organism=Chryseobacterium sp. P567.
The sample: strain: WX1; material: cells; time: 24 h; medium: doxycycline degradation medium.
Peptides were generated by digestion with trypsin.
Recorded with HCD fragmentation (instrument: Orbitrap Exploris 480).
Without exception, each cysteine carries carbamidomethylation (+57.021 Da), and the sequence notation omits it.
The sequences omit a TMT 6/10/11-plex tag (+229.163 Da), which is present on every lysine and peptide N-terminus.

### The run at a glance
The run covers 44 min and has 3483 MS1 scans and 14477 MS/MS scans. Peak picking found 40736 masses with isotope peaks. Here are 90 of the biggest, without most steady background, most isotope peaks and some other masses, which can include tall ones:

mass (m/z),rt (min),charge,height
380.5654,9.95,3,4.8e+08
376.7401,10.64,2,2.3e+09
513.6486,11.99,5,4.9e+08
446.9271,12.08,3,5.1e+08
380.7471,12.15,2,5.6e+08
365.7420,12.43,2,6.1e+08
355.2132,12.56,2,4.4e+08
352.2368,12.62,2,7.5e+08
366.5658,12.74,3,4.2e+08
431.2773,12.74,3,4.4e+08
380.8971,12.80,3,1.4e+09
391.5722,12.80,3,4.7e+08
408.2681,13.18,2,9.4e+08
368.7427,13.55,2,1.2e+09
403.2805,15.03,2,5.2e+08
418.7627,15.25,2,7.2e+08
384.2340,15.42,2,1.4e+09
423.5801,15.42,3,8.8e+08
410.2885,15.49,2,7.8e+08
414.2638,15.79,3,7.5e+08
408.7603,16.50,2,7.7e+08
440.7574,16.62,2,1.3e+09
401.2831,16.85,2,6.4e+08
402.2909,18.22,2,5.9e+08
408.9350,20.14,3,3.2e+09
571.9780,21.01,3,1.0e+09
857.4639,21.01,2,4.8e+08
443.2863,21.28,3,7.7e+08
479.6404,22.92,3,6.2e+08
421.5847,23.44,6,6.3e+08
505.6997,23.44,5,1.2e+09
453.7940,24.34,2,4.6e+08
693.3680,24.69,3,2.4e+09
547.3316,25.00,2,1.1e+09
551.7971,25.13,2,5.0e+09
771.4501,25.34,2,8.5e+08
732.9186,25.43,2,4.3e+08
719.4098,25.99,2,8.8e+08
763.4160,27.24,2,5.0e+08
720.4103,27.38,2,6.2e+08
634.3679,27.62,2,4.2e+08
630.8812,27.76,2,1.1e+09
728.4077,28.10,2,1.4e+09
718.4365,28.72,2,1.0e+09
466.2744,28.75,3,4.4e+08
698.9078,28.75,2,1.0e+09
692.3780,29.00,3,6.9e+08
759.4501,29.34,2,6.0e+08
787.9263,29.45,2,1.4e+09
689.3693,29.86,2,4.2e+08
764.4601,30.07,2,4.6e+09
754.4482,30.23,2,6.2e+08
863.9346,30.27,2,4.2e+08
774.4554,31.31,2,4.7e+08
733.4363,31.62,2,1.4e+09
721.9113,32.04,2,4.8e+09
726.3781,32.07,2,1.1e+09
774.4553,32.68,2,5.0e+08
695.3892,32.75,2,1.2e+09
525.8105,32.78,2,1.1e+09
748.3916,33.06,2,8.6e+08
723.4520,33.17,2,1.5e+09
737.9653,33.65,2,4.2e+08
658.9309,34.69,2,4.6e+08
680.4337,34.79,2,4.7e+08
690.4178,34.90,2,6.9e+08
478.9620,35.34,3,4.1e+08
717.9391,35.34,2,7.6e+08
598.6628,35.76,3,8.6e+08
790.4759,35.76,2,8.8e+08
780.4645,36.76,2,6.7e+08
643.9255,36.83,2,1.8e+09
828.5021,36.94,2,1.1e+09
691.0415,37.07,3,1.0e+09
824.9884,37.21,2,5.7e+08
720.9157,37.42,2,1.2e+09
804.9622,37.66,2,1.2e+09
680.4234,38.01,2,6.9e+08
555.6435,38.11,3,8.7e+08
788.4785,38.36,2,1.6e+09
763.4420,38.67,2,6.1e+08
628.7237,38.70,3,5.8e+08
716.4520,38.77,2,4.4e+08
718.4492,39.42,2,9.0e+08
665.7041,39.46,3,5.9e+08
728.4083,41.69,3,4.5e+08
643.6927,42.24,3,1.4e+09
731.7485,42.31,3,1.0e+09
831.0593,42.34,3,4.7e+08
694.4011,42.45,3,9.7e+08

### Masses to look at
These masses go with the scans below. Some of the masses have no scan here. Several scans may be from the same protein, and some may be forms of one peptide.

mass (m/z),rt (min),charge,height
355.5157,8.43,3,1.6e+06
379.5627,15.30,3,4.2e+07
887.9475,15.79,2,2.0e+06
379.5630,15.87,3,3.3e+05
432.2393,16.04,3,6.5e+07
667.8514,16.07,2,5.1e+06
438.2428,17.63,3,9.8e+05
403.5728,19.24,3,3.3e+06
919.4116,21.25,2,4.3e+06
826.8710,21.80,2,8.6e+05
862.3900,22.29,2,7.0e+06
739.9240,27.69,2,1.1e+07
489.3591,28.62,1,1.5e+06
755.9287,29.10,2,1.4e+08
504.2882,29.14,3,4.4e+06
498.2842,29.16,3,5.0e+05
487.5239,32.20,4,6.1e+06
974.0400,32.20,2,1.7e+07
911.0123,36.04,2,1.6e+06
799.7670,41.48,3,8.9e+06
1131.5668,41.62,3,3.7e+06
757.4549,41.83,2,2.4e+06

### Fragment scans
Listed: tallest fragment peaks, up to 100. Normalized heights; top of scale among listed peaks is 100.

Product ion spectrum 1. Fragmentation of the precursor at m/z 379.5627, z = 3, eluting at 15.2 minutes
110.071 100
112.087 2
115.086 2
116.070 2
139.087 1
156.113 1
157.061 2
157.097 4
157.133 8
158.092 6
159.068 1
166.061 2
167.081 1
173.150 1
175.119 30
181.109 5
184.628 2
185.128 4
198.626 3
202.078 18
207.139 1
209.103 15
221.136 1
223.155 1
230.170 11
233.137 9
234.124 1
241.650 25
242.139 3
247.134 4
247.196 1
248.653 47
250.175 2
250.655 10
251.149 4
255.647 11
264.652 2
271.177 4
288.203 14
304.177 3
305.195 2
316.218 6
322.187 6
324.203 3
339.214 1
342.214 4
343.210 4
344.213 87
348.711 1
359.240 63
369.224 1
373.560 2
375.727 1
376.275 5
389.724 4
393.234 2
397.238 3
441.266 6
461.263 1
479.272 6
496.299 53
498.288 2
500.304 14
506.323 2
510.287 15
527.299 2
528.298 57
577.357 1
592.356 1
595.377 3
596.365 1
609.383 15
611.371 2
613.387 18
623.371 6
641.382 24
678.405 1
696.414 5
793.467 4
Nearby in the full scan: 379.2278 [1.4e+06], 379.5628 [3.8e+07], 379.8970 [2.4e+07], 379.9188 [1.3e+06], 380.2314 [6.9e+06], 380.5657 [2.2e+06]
What it could be:
1) NPSLHAIR [99%]
Protein: Insulinase family protein (EU348_21315, A0A411DTD9, Chryseobacterium indologenes)
Peak assignments:
110.071	immonium H
112.087	immonium R-NH3
157.133	internal AI-CO
158.092	y1-NH3
175.119	y1
181.109	internal HA-CO
185.128	internal AI
209.103	internal HA
223.155	internal LH-CO
230.170	whole tag
248.653	y4^2
251.149	internal LH
271.177	y2-NH3
288.203	y2
305.195	y5^2
316.218	a1
322.187	internal LHA
342.214	y3-NH3
344.213	b1
348.711	y6^2
359.240	y3
373.560	parent-H2O^3
389.724	b5^2
397.238	y7^2
441.266	b2
479.272	y4-NH3
496.299	y4
500.304	a3
510.287	b3-H2O
528.298	b3
592.356	y5-NH3
609.383	y5
613.387	a4
623.371	b4-H2O
641.382	b4
678.405	y6-H2O
696.414	y6
793.467	y7

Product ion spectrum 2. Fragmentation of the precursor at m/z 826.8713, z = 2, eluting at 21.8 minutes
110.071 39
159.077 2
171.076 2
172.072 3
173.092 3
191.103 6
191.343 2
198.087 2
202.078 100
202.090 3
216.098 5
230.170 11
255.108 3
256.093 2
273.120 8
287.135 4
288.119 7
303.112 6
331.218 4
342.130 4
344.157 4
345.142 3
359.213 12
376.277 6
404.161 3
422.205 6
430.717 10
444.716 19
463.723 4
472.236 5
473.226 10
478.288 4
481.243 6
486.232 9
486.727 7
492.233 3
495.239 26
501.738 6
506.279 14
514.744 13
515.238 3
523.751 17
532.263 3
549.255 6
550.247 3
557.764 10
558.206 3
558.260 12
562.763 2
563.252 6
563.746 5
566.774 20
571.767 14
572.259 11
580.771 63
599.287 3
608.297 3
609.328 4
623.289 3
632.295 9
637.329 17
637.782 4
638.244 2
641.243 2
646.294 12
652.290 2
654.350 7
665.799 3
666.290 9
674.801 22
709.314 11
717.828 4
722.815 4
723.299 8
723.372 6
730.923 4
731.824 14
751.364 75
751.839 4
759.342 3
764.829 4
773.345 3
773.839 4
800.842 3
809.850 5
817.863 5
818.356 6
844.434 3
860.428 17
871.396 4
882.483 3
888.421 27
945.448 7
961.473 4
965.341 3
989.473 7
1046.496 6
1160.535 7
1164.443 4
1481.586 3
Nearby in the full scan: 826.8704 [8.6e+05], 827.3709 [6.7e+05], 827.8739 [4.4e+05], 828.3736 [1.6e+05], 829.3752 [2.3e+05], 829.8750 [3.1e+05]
What it could be:
1) EFMNHTGNMGNTA [99%]
Protein: Copper-binding protein MbnP-like domain-containing protein (EU348_12590, A0A411DNM6, Chryseobacterium indologenes)
Peak assignments:
110.071	immonium H
159.077	internal TG
172.072	internal GN
173.092	y2-H2O
191.103	y2
198.087	internal NT-H2O
216.098	internal NT
230.170	whole tag
255.108	internal TGN-H2O
273.120	internal TGN
287.135	y3-H2O
288.119	y3-NH3
303.112	internal GNM
331.218	a1
344.157	y4-H2O
345.142	y4-NH3
359.213	b1
404.161	internal TGNM
478.288	a2
486.232	b6-H2O^2
486.727	b6-NH3^2
495.239	b6^2
506.279	b2
514.744	b7-H2O^2
515.238	b7-NH3^2
523.751	b7^2
571.767	b8-H2O^2
572.259	b8-NH3^2
580.771	b8^2
609.328	a3
637.782	b9-NH3^2
646.294	b9^2
665.799	b10-H2O^2
666.290	b10-NH3^2
674.801	b10^2
722.815	b11-H2O^2
723.372	a4
731.824	b11^2
751.364	b4
773.345	b12-H2O^2
773.839	b12-NH3^2
817.863	parent-H2O^2
818.356	parent-NH3^2
860.428	a5
871.396	b5-NH3
888.421	b5
961.473	a6
989.473	b6
1046.496	b7
1160.535	b8

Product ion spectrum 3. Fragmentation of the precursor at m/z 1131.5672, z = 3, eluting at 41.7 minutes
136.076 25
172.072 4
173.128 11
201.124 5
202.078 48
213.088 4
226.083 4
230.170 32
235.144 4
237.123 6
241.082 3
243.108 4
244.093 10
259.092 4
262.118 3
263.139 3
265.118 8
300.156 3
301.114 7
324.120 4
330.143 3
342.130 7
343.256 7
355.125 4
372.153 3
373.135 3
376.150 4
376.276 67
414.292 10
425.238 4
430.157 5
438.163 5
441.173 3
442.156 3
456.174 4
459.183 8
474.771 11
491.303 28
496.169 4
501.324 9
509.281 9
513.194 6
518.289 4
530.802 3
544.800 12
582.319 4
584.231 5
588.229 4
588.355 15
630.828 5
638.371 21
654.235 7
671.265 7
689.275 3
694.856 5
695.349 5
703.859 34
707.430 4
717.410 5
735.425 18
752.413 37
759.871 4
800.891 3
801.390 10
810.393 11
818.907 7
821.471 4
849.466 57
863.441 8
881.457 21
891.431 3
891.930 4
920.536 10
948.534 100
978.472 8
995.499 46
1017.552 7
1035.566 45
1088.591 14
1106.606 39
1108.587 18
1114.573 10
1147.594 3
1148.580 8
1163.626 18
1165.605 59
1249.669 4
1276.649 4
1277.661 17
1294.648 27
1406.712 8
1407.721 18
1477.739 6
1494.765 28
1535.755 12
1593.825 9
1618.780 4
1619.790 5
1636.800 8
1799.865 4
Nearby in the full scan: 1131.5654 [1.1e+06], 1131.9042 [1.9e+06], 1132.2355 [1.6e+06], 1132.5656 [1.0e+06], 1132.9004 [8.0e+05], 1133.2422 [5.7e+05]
What it could be:
1) LASSFNVSAGNEETYVSLEGLNENFDK [99%]
Protein: Insulinase family protein (EU348_21315, A0A411DTD9, Chryseobacterium indologenes)
Peak assignments:
136.076	immonium Y
172.072	internal GN
173.128	internal SL-CO
201.124	internal SL
226.083	internal NE-H2O
230.170	whole tag
235.144	internal YV-CO
237.123	internal TY-CO
241.082	internal EE-H2O
243.108	internal AGN
244.093	internal NE
259.092	internal EE
262.118	internal FN
263.139	internal YV
265.118	internal TY
300.156	internal LEG
301.114	internal GNE
330.143	internal SAGN
343.256	b1
355.125	internal NEE-H2O
372.153	internal AGNE
373.135	internal NEE
376.276	y1
414.292	b2
430.157	internal GNEE
491.303	y2
501.324	b3
588.355	b4
638.371	y3
707.430	a5
717.410	b5-H2O
735.425	b5
752.413	y4
821.471	a6
849.466	b6
863.441	y5-H2O
881.457	y5
920.536	a7
948.534	b7
978.472	y6-NH3
995.499	y6
1017.552	b8-H2O
1035.566	b8
1088.591	b9-H2O
1106.606	b9
1108.587	y7
1147.594	y8-H2O
1148.580	y8-NH3
1163.626	b10
1165.605	y8
1249.669	a11
1277.661	b11
1294.648	y9
1406.712	b12
1407.721	y10
1477.739	y11-NH3
1494.765	y11
1535.755	b13
1593.825	y12
1618.780	b14-H2O
1619.790	b14-NH3
1636.800	b14
1799.865	b15

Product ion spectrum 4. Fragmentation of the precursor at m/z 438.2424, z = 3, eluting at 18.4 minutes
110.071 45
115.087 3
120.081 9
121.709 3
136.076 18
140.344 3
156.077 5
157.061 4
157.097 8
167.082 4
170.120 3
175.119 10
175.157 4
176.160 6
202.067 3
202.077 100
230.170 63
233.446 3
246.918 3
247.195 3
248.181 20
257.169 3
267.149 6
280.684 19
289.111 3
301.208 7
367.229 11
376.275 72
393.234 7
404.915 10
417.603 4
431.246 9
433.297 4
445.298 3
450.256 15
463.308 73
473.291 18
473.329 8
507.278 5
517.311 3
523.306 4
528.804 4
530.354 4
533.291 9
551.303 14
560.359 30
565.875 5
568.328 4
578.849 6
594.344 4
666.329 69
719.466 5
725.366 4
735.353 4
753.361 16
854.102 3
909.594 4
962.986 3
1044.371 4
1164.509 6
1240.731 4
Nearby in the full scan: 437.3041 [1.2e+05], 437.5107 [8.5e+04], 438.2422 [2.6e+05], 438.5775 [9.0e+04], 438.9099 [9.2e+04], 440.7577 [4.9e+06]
What it could be:
1) YGTDSPSK [99%]
Protein: Copper-binding protein MbnP-like domain-containing protein (EU348_12590, A0A411DNM6, Chryseobacterium indologenes)
Peak assignments:
136.076	immonium Y
230.170	whole tag
280.684	y3^2
376.275	y1
393.234	b1
445.298	y2-H2O
450.256	b2
463.308	y2
523.306	a3
533.291	b3-H2O
551.303	b3
560.359	y3
666.329	b4
725.366	a5
735.353	b5-H2O
753.361	b5

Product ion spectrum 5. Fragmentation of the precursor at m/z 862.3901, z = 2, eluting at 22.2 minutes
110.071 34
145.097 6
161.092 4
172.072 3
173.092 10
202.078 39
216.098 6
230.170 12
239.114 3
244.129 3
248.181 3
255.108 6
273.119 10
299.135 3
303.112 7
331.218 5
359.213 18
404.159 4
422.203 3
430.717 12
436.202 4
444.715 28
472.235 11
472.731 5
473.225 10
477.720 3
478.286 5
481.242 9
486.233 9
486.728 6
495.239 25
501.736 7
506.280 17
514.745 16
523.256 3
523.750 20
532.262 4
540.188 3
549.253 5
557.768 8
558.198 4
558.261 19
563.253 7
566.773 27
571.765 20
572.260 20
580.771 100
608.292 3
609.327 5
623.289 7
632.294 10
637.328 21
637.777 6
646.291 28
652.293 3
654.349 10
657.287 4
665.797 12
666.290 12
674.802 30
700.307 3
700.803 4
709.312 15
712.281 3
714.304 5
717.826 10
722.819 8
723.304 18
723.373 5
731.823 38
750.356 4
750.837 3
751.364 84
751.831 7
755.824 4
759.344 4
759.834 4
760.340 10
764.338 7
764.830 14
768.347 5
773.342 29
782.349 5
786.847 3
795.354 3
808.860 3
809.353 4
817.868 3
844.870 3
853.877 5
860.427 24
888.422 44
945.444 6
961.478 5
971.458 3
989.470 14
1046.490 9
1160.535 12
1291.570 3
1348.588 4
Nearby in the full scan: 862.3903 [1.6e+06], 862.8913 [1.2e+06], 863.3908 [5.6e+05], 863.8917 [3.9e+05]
Compared with scan 2, the neutral mass is about 71.04 Da heavier. Recurring here: that scan's b6, b7, b7^2, b8, b8^2, b9^2, b10^2 and b11^2.
What it could be:
1) EFMNHTGNMGNTAA [99%]
Protein: Copper-binding protein MbnP-like domain-containing protein (EU348_12590, A0A411DNM6, Chryseobacterium indologenes)
Peak assignments:
110.071	immonium H
145.097	internal TA-CO
161.092	y2
172.072	internal GN
173.092	internal TA
216.098	internal NT
230.170	whole tag
239.114	internal HT
244.129	y3-H2O
255.108	internal TGN-H2O
273.119	internal TGN
303.112	internal GNM
331.218	a1
359.213	b1
404.159	internal TGNM
478.286	a2
506.280	b2
514.745	b7-H2O^2
523.750	b7^2
571.765	b8-H2O^2
572.260	b8-NH3^2
580.771	b8^2
609.327	a3
637.328	b3
637.777	b9-NH3^2
646.291	b9^2
665.797	b10-H2O^2
666.290	b10-NH3^2
674.802	b10^2
722.819	b11-H2O^2
723.304	b11-NH3^2
723.373	a4
731.823	b11^2
751.364	b4
773.342	b12-H2O^2
782.349	b12^2
808.860	b13-H2O^2
809.353	b13-NH3^2
817.868	b13^2
853.877	parent-NH3^2
860.427	a5
888.422	b5
961.478	a6
971.458	b6-H2O
989.470	b6
1046.490	b7
1160.535	b8
1291.570	b9
1348.588	b10

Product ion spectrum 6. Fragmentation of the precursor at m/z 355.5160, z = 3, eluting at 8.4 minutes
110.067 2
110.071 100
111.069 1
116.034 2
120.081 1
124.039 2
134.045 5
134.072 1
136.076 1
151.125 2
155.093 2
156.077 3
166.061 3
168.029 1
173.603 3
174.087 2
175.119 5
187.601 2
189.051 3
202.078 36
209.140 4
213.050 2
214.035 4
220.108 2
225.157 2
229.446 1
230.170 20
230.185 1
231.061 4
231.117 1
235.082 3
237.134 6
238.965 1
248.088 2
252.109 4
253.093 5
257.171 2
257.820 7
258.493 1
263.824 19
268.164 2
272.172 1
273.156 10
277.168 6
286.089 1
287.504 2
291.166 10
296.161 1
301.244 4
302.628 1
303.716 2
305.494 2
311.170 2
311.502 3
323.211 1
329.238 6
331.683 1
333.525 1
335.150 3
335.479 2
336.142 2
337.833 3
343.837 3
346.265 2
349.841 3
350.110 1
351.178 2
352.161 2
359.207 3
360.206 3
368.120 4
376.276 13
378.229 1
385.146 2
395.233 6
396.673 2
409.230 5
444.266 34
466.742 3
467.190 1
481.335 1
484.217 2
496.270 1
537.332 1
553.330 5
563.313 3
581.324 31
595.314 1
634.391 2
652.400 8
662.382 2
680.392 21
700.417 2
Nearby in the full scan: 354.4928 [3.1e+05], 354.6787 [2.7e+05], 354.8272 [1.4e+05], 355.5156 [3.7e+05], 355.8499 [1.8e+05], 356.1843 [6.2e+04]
What it could be:
1) VDHVHND [98%]
Protein: Copper-binding protein MbnP-like domain-containing protein (EU348_12590, A0A411DNM6, Chryseobacterium indologenes)
Peak assignments:
110.071	immonium H
116.034	y1-H2O
134.045	y1
209.140	internal HV-CO
230.170	whole tag
231.061	y2-NH3
237.134	internal HV
248.088	y2
252.109	internal HN
253.093	internal DH
291.166	b3^2
301.244	a1
302.628	y5-NH3^2
329.238	b1
349.841	parent-NH3^3
351.178	internal VHN
352.161	internal DHV
368.120	y3-NH3
385.146	y3
409.230	b5^2
444.266	b2
467.190	y4-NH3
484.217	y4
553.330	a3
563.313	b3-H2O
581.324	b3
652.400	a4
662.382	b4-H2O
680.392	b4

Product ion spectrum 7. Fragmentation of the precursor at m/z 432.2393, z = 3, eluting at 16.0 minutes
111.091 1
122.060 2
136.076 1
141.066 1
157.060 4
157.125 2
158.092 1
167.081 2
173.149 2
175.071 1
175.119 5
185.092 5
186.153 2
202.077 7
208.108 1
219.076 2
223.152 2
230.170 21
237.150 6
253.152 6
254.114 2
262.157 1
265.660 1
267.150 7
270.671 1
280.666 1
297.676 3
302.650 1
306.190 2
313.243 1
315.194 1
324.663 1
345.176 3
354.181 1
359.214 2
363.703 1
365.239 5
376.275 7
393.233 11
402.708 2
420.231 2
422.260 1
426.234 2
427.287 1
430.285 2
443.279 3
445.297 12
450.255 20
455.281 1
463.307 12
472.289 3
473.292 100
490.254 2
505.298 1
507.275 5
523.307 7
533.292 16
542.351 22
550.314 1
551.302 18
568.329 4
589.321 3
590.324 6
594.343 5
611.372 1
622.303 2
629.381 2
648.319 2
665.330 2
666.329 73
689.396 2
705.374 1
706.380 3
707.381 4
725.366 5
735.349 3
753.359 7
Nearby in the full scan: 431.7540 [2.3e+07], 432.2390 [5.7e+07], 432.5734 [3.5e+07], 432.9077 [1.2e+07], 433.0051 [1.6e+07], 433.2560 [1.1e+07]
Against scan 4, this peptide measures about 18.01 Da lighter. Shared peaks include that scan's b1, b2, b3, b4, b5 and y1. Shifted by that mass: that scan's y2 to 445.297, y3 to 542.351.
What it could be:
1) YGTDSPS[Dehydrated]K [90%]
Protein: Copper-binding protein MbnP-like domain-containing protein (EU348_12590, A0A411DNM6, Chryseobacterium indologenes)
Peak assignments:
136.076	immonium Y
167.081	internal PS[Dehydrated]
185.092	internal SP
223.152	y2^2
230.170	whole tag
254.114	internal SPS[Dehydrated]
306.190	y4-H2O^2
315.194	y4^2
363.703	y5-H2O^2
365.239	a1
376.275	y1
393.233	b1
422.260	a2
426.234	parent-H2O^3
427.287	y2-H2O
445.297	y2
450.255	b2
523.307	a3
533.292	b3-H2O
542.351	y3
551.302	b3
611.372	y4-H2O
629.381	y4
648.319	b4-H2O
666.329	b4
725.366	a5
735.349	b5-H2O
753.359	b5

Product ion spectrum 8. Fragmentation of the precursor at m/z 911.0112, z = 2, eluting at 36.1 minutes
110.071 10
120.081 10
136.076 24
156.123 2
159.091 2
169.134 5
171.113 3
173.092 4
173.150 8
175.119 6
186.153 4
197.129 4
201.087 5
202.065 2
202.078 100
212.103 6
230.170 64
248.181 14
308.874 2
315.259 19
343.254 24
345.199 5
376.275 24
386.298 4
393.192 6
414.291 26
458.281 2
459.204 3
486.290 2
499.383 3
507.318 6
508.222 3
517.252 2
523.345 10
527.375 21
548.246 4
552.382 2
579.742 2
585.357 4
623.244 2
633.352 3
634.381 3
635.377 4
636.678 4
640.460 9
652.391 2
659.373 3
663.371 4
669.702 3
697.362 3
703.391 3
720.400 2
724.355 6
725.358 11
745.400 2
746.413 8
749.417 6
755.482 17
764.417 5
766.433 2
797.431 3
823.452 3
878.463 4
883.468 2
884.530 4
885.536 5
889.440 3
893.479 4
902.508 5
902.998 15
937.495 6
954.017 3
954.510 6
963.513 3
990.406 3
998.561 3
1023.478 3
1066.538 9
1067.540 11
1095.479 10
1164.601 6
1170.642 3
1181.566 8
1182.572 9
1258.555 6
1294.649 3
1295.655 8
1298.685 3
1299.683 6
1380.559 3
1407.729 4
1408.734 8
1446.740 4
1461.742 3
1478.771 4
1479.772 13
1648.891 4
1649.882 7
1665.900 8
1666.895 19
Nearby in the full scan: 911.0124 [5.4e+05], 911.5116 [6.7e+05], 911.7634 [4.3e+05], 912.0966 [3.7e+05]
What it could be:
1) IALIDENGNEFK [99%]
Protein: Copper-binding protein MbnP-like domain-containing protein (EU348_12590, A0A411DNM6, Chryseobacterium indologenes)
Peak assignments:
120.081	immonium F
230.170	whole tag
315.259	a1
343.254	b1
376.275	y1
386.298	a2
414.291	b2
499.383	a3
523.345	y2
527.375	b3
634.381	y3-H2O
640.460	b4
652.391	y3
755.482	b5
766.433	y4
823.452	y5
884.530	b6
902.508	parent-NH3^2
937.495	y6
1066.538	y7
1067.540	y7 iso1
1181.566	y8
1182.572	y8 iso1
1294.649	y9
1298.685	b10
1407.729	y10
1461.742	y11-NH3
1478.771	y11

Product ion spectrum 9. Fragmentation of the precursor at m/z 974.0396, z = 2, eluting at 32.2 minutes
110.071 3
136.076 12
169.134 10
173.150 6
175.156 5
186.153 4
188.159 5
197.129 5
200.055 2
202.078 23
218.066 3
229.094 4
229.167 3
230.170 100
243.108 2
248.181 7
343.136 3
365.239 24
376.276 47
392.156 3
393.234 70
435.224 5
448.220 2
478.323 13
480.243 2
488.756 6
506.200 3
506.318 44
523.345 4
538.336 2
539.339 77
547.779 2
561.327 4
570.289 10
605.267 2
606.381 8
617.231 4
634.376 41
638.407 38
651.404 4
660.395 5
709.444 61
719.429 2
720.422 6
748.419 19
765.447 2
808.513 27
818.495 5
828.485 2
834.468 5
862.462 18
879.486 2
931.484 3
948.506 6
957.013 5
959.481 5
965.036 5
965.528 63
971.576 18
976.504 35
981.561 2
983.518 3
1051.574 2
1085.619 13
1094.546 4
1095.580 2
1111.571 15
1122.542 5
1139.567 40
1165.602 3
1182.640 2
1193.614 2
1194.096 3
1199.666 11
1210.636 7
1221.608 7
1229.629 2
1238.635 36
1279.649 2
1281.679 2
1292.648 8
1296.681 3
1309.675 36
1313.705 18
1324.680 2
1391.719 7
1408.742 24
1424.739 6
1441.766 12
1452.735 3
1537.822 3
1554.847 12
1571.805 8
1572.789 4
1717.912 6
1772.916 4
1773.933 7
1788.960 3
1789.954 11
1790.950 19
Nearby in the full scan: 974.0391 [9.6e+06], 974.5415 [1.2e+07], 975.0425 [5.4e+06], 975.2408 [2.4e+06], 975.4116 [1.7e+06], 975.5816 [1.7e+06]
What it could be:
1) YLQNNNYVAVYK [99%]
Protein: Insulinase family protein (EU348_21315, A0A411DTD9, Chryseobacterium indologenes)
Peak assignments:
136.076	immonium Y
229.094	internal NN
230.170	whole tag
243.108	internal QN
343.136	internal NNN
365.239	a1
376.276	y1
392.156	internal NNY
393.234	b1
448.220	internal NYVA
478.323	a2
506.200	internal NNNY
506.318	b2
539.339	y2
606.381	a3
634.376	b3
638.407	y3
709.444	y4
720.422	a4
748.419	b4
808.513	y5
834.468	a5
862.462	b5
948.506	a6
959.481	b6-NH3
965.036	parent-H2O^2
965.528	parent-NH3^2
971.576	y6
976.504	b6
1085.619	y7
1111.571	a7
1122.542	b7-NH3
1139.567	b7
1182.640	y8-NH3
1199.666	y8
1210.636	a8
1221.608	b8-NH3
1238.635	b8
1281.679	a9
1292.648	b9-NH3
1296.681	y9-NH3
1309.675	b9
1313.705	y9
1391.719	b10-NH3
1408.742	b10
1424.739	y10-NH3
1441.766	y10
1537.822	y11-NH3
1554.847	y11
1571.805	b11

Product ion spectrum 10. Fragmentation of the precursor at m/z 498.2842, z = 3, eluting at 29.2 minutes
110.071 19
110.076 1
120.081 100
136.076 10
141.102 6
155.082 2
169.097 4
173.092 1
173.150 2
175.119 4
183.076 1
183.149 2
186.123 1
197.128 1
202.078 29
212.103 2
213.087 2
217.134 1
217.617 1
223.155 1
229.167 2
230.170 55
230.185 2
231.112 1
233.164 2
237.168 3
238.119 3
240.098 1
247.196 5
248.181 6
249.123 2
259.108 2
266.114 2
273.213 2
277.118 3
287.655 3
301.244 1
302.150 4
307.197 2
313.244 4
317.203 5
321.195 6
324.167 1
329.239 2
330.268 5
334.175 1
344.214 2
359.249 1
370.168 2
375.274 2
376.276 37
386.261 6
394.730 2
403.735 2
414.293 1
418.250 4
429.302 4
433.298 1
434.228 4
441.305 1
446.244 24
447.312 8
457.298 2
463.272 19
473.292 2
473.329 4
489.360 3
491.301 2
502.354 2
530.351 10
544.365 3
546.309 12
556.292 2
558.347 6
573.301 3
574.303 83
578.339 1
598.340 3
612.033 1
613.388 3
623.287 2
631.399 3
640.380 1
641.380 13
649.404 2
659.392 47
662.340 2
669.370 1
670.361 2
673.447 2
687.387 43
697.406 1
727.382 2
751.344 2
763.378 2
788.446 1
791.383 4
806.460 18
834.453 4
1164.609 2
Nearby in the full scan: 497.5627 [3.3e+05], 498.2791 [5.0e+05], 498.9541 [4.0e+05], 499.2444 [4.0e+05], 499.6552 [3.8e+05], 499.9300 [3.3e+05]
What it could be:
1) SEQLFET[Dehydrated]AK [85%]
2) something unlisted [15%]
Protein: Insulinase family protein (EU348_21315, A0A411DTD9, Chryseobacterium indologenes)
Peak assignments:
120.081	immonium F
155.082	internal T[Dehydrated]A
213.087	internal ET[Dehydrated]
230.170	whole tag
249.123	internal FE-CO
259.108	internal FE-H2O
277.118	internal FE
317.203	b1
321.195	y4-H2O^2
359.249	y1-NH3
376.276	y1
394.730	y5-H2O^2
403.735	y5^2
418.250	a2
429.302	y2-H2O
446.244	b2
447.312	y2
530.351	y3
546.309	a3
556.292	b3-H2O
574.303	b3
641.380	y4-H2O
659.392	y4
669.370	b4-H2O
670.361	b4-NH3
687.387	b4
788.446	y5-H2O
806.460	y5
834.453	b5

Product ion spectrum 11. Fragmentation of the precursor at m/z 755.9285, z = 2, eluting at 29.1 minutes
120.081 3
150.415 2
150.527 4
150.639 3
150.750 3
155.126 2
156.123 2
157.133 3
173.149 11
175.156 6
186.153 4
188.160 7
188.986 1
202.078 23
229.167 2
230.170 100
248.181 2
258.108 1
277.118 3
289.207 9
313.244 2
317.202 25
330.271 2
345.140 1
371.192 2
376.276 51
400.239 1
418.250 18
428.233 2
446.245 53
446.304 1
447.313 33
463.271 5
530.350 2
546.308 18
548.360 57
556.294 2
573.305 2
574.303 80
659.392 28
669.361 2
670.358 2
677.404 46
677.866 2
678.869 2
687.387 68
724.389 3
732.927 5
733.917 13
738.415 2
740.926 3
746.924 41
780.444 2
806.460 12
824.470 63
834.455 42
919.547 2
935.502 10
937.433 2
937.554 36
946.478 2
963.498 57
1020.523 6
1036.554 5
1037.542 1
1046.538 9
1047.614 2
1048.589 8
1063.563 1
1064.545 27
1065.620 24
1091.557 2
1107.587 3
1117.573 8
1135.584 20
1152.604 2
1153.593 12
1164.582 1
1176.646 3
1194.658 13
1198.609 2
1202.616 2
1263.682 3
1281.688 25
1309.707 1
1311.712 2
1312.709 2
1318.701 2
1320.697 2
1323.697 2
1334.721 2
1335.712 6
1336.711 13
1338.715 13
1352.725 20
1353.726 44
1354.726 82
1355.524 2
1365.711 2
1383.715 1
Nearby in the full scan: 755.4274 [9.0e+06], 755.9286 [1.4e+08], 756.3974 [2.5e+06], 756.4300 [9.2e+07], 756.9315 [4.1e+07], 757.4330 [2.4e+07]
Compared with scan 10, this peptide measures about 18.01 Da heavier. Shared peaks include scan 10's b1, b2, b3, b4, b5, y1 and y2. Moved by the same mass: scan 10's y3 to 548.360, y4 to 677.404, y5 to 824.470.
What it could be:
1) SEQLFETAK [99%]
Protein: Insulinase family protein (EU348_21315, A0A411DTD9, Chryseobacterium indologenes)
Peak assignments:
120.081	immonium F
230.170	whole tag
258.108	internal EQ
277.118	internal FE
289.207	a1
317.202	b1
371.192	internal EQL
376.276	y1
418.250	a2
428.233	b2-H2O
446.245	b2
447.313	y2
530.350	y3-H2O
546.308	a3
548.360	y3
556.294	b3-H2O
574.303	b3
659.392	y4-H2O
670.358	b4-NH3
677.404	y4
687.387	b4
746.924	parent-H2O^2
806.460	y5-H2O
824.470	y5
834.455	b5
919.547	y6-H2O
935.502	a6
937.554	y6
946.478	b6-NH3
963.498	b6
1036.554	a7
1046.538	b7-H2O
1048.589	y7-NH3
1064.545	b7
1065.620	y7
1107.587	a8
1117.573	b8-H2O
1135.584	b8
1176.646	y8-H2O
1194.658	y8

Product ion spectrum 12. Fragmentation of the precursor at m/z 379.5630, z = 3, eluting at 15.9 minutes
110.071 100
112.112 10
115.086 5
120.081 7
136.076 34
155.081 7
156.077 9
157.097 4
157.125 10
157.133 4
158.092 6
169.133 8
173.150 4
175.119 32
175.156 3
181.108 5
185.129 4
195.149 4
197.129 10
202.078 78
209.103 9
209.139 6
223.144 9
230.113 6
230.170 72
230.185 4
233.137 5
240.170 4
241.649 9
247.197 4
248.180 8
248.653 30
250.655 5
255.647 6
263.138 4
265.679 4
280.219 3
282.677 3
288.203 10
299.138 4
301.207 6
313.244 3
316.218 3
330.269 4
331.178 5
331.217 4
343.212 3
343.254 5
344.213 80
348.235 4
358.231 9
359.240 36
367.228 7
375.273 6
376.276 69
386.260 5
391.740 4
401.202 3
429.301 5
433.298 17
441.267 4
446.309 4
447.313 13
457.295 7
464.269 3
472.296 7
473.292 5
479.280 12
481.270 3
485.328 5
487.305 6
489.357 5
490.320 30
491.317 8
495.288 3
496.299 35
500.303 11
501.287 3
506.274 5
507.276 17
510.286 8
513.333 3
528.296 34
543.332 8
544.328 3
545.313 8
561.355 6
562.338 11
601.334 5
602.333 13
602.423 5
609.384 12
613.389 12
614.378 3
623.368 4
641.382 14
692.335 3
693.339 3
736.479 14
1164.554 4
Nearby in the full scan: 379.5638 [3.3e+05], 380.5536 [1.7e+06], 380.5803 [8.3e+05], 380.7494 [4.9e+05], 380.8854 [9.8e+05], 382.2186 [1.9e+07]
The same precursor as scan 1. Shared peaks include that scan's b3, b4, y1, y2, y3, y4, y4^2 and y5.
What it could be:
1) NPSLHAIR [99%]
Protein: Insulinase family protein (EU348_21315, A0A411DTD9, Chryseobacterium indologenes)
Peak assignments:
110.071	immonium H
158.092	y1-NH3
175.119	y1
230.170	whole tag
248.653	y4^2
288.203	y2
316.218	a1
344.213	b1
359.240	y3
441.267	b2
496.299	y4
500.303	a3
506.274	internal PSLHA
510.286	b3-H2O
528.296	b3
609.384	y5
613.389	a4
623.368	b4-H2O
641.382	b4

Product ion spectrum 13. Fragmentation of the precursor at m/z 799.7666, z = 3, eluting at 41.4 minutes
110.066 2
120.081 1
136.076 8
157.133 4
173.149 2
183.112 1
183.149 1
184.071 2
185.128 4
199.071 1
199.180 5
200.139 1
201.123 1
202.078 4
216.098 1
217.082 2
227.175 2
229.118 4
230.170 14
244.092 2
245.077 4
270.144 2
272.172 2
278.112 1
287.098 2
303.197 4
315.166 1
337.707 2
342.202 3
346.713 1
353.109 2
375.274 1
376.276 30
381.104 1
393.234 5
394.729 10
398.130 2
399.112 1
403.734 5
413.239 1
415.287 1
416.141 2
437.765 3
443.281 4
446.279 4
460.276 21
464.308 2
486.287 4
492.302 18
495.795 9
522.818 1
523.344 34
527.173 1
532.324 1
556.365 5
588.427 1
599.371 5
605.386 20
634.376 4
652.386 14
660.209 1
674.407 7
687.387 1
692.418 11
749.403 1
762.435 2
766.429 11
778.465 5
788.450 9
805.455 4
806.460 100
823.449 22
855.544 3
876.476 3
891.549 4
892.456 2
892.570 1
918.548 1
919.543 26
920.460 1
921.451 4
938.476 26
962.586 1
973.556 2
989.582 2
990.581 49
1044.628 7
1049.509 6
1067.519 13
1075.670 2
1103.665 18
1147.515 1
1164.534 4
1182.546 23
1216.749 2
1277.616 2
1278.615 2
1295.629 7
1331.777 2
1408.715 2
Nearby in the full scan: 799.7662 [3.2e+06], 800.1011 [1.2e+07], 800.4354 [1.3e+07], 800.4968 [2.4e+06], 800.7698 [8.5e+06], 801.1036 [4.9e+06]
Relative to scan 8, this peptide measures about 576.27 Da heavier. The peaks in common include scan 8's y1, y2, y3, y4 and y5. Shifted by that mass: that scan's b1 to 919.543 (b6 here), b2 to 990.581 (b7 here), b3 to 1103.665 (b8 here), b4 to 1216.749 (b9 here), b5 to 1331.777 (b10 here).
What it could be:
1) YVISNIALIDENGNEFK [90%]
Protein: Copper-binding protein MbnP-like domain-containing protein (EU348_12590, A0A411DNM6, Chryseobacterium indologenes)
Peak assignments:
120.081	immonium F
136.076	immonium Y
157.133	internal IA-CO
183.112	internal IS-H2O
185.128	internal IA
199.180	internal LI-CO
201.123	internal IS
216.098	internal EN-CO
217.082	internal DE-CO
227.175	internal LI
229.118	internal ID
230.170	whole tag
244.092	internal EN
245.077	internal DE
315.166	internal ISN
342.202	internal LID
376.276	y1
393.234	b1
413.239	internal ALID
416.141	internal DENG
464.308	a2
492.302	b2
523.344	y2
605.386	b3
634.376	y3-H2O
652.386	y3
674.407	b4-H2O
692.418	b4
749.403	y4-NH3
766.429	y4
778.465	a5
788.450	b5-H2O
806.460	b5
823.449	y5
891.549	a6
919.543	b6
920.460	y6-NH3
962.586	a7
973.556	b7-NH3
990.581	b7
1049.509	y7-NH3
1075.670	a8
1103.665	b8
1164.534	y8-NH3
1216.749	b9
1277.616	y9-NH3
1278.615	y9-NH3 iso1
1331.777	b10

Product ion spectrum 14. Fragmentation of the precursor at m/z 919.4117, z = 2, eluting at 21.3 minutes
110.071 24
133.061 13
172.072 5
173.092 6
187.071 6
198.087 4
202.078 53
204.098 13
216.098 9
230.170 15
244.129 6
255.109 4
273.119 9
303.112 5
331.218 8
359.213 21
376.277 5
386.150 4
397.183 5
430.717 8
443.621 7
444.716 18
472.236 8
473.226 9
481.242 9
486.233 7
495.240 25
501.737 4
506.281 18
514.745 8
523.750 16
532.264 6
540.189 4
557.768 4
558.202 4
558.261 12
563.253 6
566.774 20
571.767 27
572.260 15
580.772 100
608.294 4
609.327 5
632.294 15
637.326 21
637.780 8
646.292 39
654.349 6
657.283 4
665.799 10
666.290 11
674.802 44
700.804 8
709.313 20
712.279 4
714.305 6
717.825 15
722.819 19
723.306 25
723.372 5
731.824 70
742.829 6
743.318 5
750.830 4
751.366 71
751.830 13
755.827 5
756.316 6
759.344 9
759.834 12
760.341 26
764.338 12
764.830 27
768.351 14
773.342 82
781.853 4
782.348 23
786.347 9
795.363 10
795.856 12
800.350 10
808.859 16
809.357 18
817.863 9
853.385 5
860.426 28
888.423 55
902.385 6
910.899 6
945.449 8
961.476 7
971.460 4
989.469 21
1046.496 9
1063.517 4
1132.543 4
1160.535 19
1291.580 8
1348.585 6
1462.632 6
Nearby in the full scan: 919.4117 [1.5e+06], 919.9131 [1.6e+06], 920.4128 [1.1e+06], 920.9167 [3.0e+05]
Against scan 5, the neutral mass is about 114.04 Da heavier. Shared peaks include that scan's b8^2, b9, b9^2, b10, b10^2, b11^2, b12^2 and b13^2.
What it could be:
1) EFMNHTGNMGNTAAN [99%]
Protein: Copper-binding protein MbnP-like domain-containing protein (EU348_12590, A0A411DNM6, Chryseobacterium indologenes)
Peak assignments:
110.071	immonium H
133.061	y1
172.072	internal GN
173.092	internal TA
187.071	y2-NH3
198.087	internal NT-H2O
204.098	y2
216.098	internal NT
230.170	whole tag
244.129	internal TAA
255.109	internal TGN-H2O
273.119	internal TGN
303.112	internal GNM
331.218	a1
359.213	b1
506.281	b2
514.745	b7-H2O^2
523.750	b7^2
571.767	b8-H2O^2
572.260	b8-NH3^2
580.772	b8^2
609.327	a3
637.326	b3
637.780	b9-NH3^2
646.292	b9^2
665.799	b10-H2O^2
666.290	b10-NH3^2
674.802	b10^2
722.819	b11-H2O^2
723.306	b11-NH3^2
723.372	a4
731.824	b11^2
751.366	b4
773.342	b12-H2O^2
782.348	b12^2
808.859	b13-H2O^2
809.357	b13-NH3^2
817.863	b13^2
853.385	b14^2
860.426	a5
888.423	b5
910.899	parent-NH3^2
961.476	a6
971.460	b6-H2O
989.469	b6
1046.496	b7
1132.543	a8
1160.535	b8
1291.580	b9
1348.585	b10
1462.632	b11

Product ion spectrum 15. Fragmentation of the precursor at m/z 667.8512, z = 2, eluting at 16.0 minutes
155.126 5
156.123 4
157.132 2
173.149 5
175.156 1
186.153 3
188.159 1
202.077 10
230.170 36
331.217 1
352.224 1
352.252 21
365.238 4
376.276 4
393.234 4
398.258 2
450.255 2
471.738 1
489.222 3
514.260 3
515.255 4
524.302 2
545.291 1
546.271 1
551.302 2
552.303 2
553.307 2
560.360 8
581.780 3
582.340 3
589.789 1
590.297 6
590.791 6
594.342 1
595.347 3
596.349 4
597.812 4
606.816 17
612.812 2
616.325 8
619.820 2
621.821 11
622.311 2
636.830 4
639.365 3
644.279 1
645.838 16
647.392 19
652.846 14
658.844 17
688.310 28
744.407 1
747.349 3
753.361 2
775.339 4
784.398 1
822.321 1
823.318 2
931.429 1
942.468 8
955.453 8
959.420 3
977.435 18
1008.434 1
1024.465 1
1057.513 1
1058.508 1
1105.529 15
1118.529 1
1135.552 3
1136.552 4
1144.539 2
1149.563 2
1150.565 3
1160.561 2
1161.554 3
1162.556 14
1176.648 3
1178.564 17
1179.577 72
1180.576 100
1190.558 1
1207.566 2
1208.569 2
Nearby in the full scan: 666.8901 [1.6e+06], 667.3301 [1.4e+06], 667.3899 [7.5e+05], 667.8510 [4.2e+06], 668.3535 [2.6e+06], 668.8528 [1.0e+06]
Compared with scan 4, the neutral mass is about 21.98 Da heavier. Shared peaks include that scan's b1, b2, b3, y1 and y3. Shifted by that mass: scan 4's b4 to 688.310, b5 to 775.339.
What it could be:
1) YGTDSPSK, carrying a sodium ion in place of a proton (+21.982 Da) at an undetermined site [90%]
Protein: Copper-binding protein MbnP-like domain-containing protein (EU348_12590, A0A411DNM6, Chryseobacterium indologenes)
Peak assignments:
230.170	whole tag
365.238	a1
376.276	y1
393.234	b1
450.255	b2
471.738	y7^2
551.302	b3
560.360	y3
647.392	y4
658.844	parent-H2O^2
688.310	b4
747.349	a5
775.339	b5
784.398	y5
931.429	a7
942.468	y7
959.420	b7

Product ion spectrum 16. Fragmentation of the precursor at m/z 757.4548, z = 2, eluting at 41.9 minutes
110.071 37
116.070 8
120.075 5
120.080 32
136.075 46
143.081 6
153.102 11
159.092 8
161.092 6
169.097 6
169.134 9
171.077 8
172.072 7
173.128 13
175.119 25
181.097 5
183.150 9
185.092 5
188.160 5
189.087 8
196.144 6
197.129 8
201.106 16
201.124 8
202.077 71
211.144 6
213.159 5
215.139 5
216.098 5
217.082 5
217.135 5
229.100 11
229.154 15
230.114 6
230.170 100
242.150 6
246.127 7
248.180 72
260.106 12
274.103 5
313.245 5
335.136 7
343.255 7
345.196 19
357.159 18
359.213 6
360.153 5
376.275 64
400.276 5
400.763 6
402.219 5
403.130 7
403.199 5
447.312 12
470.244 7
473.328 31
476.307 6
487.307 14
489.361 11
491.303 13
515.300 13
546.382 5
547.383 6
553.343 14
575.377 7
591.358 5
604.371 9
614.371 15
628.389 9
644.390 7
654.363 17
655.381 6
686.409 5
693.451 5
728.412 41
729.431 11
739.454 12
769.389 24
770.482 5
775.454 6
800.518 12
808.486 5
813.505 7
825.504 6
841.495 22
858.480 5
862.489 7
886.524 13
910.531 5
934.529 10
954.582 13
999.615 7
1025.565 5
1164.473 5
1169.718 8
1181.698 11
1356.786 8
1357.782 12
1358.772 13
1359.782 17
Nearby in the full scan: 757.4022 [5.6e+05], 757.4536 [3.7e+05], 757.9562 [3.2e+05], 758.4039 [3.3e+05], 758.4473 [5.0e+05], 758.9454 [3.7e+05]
What it could be:
1) DGIIFSYLK [99%]
Protein: Insulinase family protein (EU348_21315, A0A411DTD9, Chryseobacterium indologenes)
Peak assignments:
120.080	immonium F
136.075	immonium Y
230.170	whole tag
345.196	b1
376.275	y1
402.219	b2
487.307	a3
489.361	y2
491.303	y6-H2O^2
515.300	b3
628.389	b4
739.454	y4
775.454	b5
862.489	b6
886.524	y5
999.615	y6
1025.565	b7
1169.718	y8

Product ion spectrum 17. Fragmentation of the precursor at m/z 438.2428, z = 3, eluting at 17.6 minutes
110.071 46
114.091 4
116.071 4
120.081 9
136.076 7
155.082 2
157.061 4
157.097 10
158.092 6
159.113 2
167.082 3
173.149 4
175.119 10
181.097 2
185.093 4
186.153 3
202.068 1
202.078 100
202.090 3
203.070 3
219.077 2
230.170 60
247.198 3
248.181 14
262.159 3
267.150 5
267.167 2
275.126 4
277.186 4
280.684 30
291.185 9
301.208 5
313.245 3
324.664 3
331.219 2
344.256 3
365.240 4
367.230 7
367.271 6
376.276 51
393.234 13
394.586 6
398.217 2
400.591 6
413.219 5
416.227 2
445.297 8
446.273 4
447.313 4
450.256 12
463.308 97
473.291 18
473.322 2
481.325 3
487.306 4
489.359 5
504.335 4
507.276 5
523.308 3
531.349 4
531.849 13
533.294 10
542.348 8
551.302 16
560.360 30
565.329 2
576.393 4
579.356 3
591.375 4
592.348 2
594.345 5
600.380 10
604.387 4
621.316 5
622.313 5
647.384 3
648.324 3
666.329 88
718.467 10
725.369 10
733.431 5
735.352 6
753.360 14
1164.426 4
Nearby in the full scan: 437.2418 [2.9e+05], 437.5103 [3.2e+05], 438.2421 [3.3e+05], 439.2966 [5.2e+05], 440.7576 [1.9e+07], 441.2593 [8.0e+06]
The same precursor as scan 4. Shared peaks include scan 4's b2, b3, b4, b5, y1, y2, y3 and y3^2.
What it could be:
1) YGTDSPSK [99%]
Protein: Copper-binding protein MbnP-like domain-containing protein (EU348_12590, A0A411DNM6, Chryseobacterium indologenes)
Peak assignments:
136.076	immonium Y
157.097	internal SP-CO
167.082	internal SP-H2O
185.093	internal SP
230.170	whole tag
280.684	y3^2
365.240	a1
376.276	y1
393.234	b1
445.297	y2-H2O
450.256	b2
463.308	y2
523.308	a3
533.294	b3-H2O
542.348	y3-H2O
551.302	b3
560.360	y3
648.324	b4-H2O
666.329	b4
725.369	a5
735.352	b5-H2O
753.360	b5

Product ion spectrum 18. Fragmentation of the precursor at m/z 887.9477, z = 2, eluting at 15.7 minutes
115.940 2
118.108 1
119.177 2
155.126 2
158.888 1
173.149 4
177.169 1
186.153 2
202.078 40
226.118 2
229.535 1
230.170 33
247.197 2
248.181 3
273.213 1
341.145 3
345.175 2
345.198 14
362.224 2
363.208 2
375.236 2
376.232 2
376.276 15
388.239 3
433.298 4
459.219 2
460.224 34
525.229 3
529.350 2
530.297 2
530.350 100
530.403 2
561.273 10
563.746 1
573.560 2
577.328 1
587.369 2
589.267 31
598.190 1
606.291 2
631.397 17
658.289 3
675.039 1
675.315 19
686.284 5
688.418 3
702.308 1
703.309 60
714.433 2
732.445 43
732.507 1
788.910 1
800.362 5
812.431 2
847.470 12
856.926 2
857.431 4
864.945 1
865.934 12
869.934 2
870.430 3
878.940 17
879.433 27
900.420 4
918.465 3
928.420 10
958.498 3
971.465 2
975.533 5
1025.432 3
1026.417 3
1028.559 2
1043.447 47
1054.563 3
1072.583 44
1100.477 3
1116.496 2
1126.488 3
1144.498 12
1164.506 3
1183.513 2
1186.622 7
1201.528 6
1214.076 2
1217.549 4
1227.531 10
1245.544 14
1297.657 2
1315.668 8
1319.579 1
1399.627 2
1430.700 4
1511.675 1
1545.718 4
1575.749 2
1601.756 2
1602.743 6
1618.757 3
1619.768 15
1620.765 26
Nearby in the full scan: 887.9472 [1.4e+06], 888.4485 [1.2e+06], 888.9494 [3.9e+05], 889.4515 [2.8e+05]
What it could be: not identified

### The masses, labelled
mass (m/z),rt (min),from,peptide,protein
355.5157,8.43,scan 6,VDHVHND,Copper-binding protein MbnP-like domain-containing protein (A0A411DNM6)
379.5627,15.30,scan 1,NPSLHAIR,Insulinase family protein (A0A411DTD9)
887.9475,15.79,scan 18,unknown,-
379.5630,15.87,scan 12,NPSLHAIR,Insulinase family protein (A0A411DTD9)
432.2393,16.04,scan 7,YGTDSPS[Dehydrated]K,Copper-binding protein MbnP-like domain-containing protein (A0A411DNM6)
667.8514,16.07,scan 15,"YGTDSPSK plus a sodium ion in place of a proton (+21.982 Da), site not determined",Copper-binding protein MbnP-like domain-containing protein (A0A411DNM6)
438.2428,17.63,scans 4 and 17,YGTDSPSK,Copper-binding protein MbnP-like domain-containing protein (A0A411DNM6)
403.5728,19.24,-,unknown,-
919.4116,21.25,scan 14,EFMNHTGNMGNTAAN,Copper-binding protein MbnP-like domain-containing protein (A0A411DNM6)
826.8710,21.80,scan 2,EFMNHTGNMGNTA,Copper-binding protein MbnP-like domain-containing protein (A0A411DNM6)
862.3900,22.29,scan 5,EFMNHTGNMGNTAA,Copper-binding protein MbnP-like domain-containing protein (A0A411DNM6)
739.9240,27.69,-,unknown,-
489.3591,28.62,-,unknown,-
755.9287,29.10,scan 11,SEQLFETAK,Insulinase family protein (A0A411DTD9)
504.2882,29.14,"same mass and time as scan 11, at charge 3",SEQLFETAK,Insulinase family protein (A0A411DTD9)
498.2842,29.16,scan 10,SEQLFET[Dehydrated]AK,Insulinase family protein (A0A411DTD9)
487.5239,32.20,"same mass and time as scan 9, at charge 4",YLQNNNYVAVYK,Insulinase family protein (A0A411DTD9)
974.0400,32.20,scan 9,YLQNNNYVAVYK,Insulinase family protein (A0A411DTD9)
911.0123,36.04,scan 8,IALIDENGNEFK,Copper-binding protein MbnP-like domain-containing protein (A0A411DNM6)
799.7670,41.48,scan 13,YVISNIALIDENGNEFK,Copper-binding protein MbnP-like domain-containing protein (A0A411DNM6)
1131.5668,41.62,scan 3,LASSFNVSAGNEETYVSLEGLNENFDK,Insulinase family protein (A0A411DTD9)
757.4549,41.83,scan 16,DGIIFSYLK,Insulinase family protein (A0A411DTD9)

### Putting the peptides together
- Scans 1, 3, 9, 10, 11, 12 and 16: 5 peptides of Insulinase family protein (EU348_21315, A0A411DTD9, Chryseobacterium indologenes). These scans cover residues 261-268, 490-501, 617-643, 876-884 and 899-907 of its 979 residues.
- Scans 2, 4, 5, 6, 7, 8, 13, 14, 15 and 17: 7 peptides of Copper-binding protein MbnP-like domain-containing protein (EU348_12590, A0A411DNM6, Chryseobacterium indologenes). These scans cover residues 75-91, 176-198 and 270-276 of its 276 residues.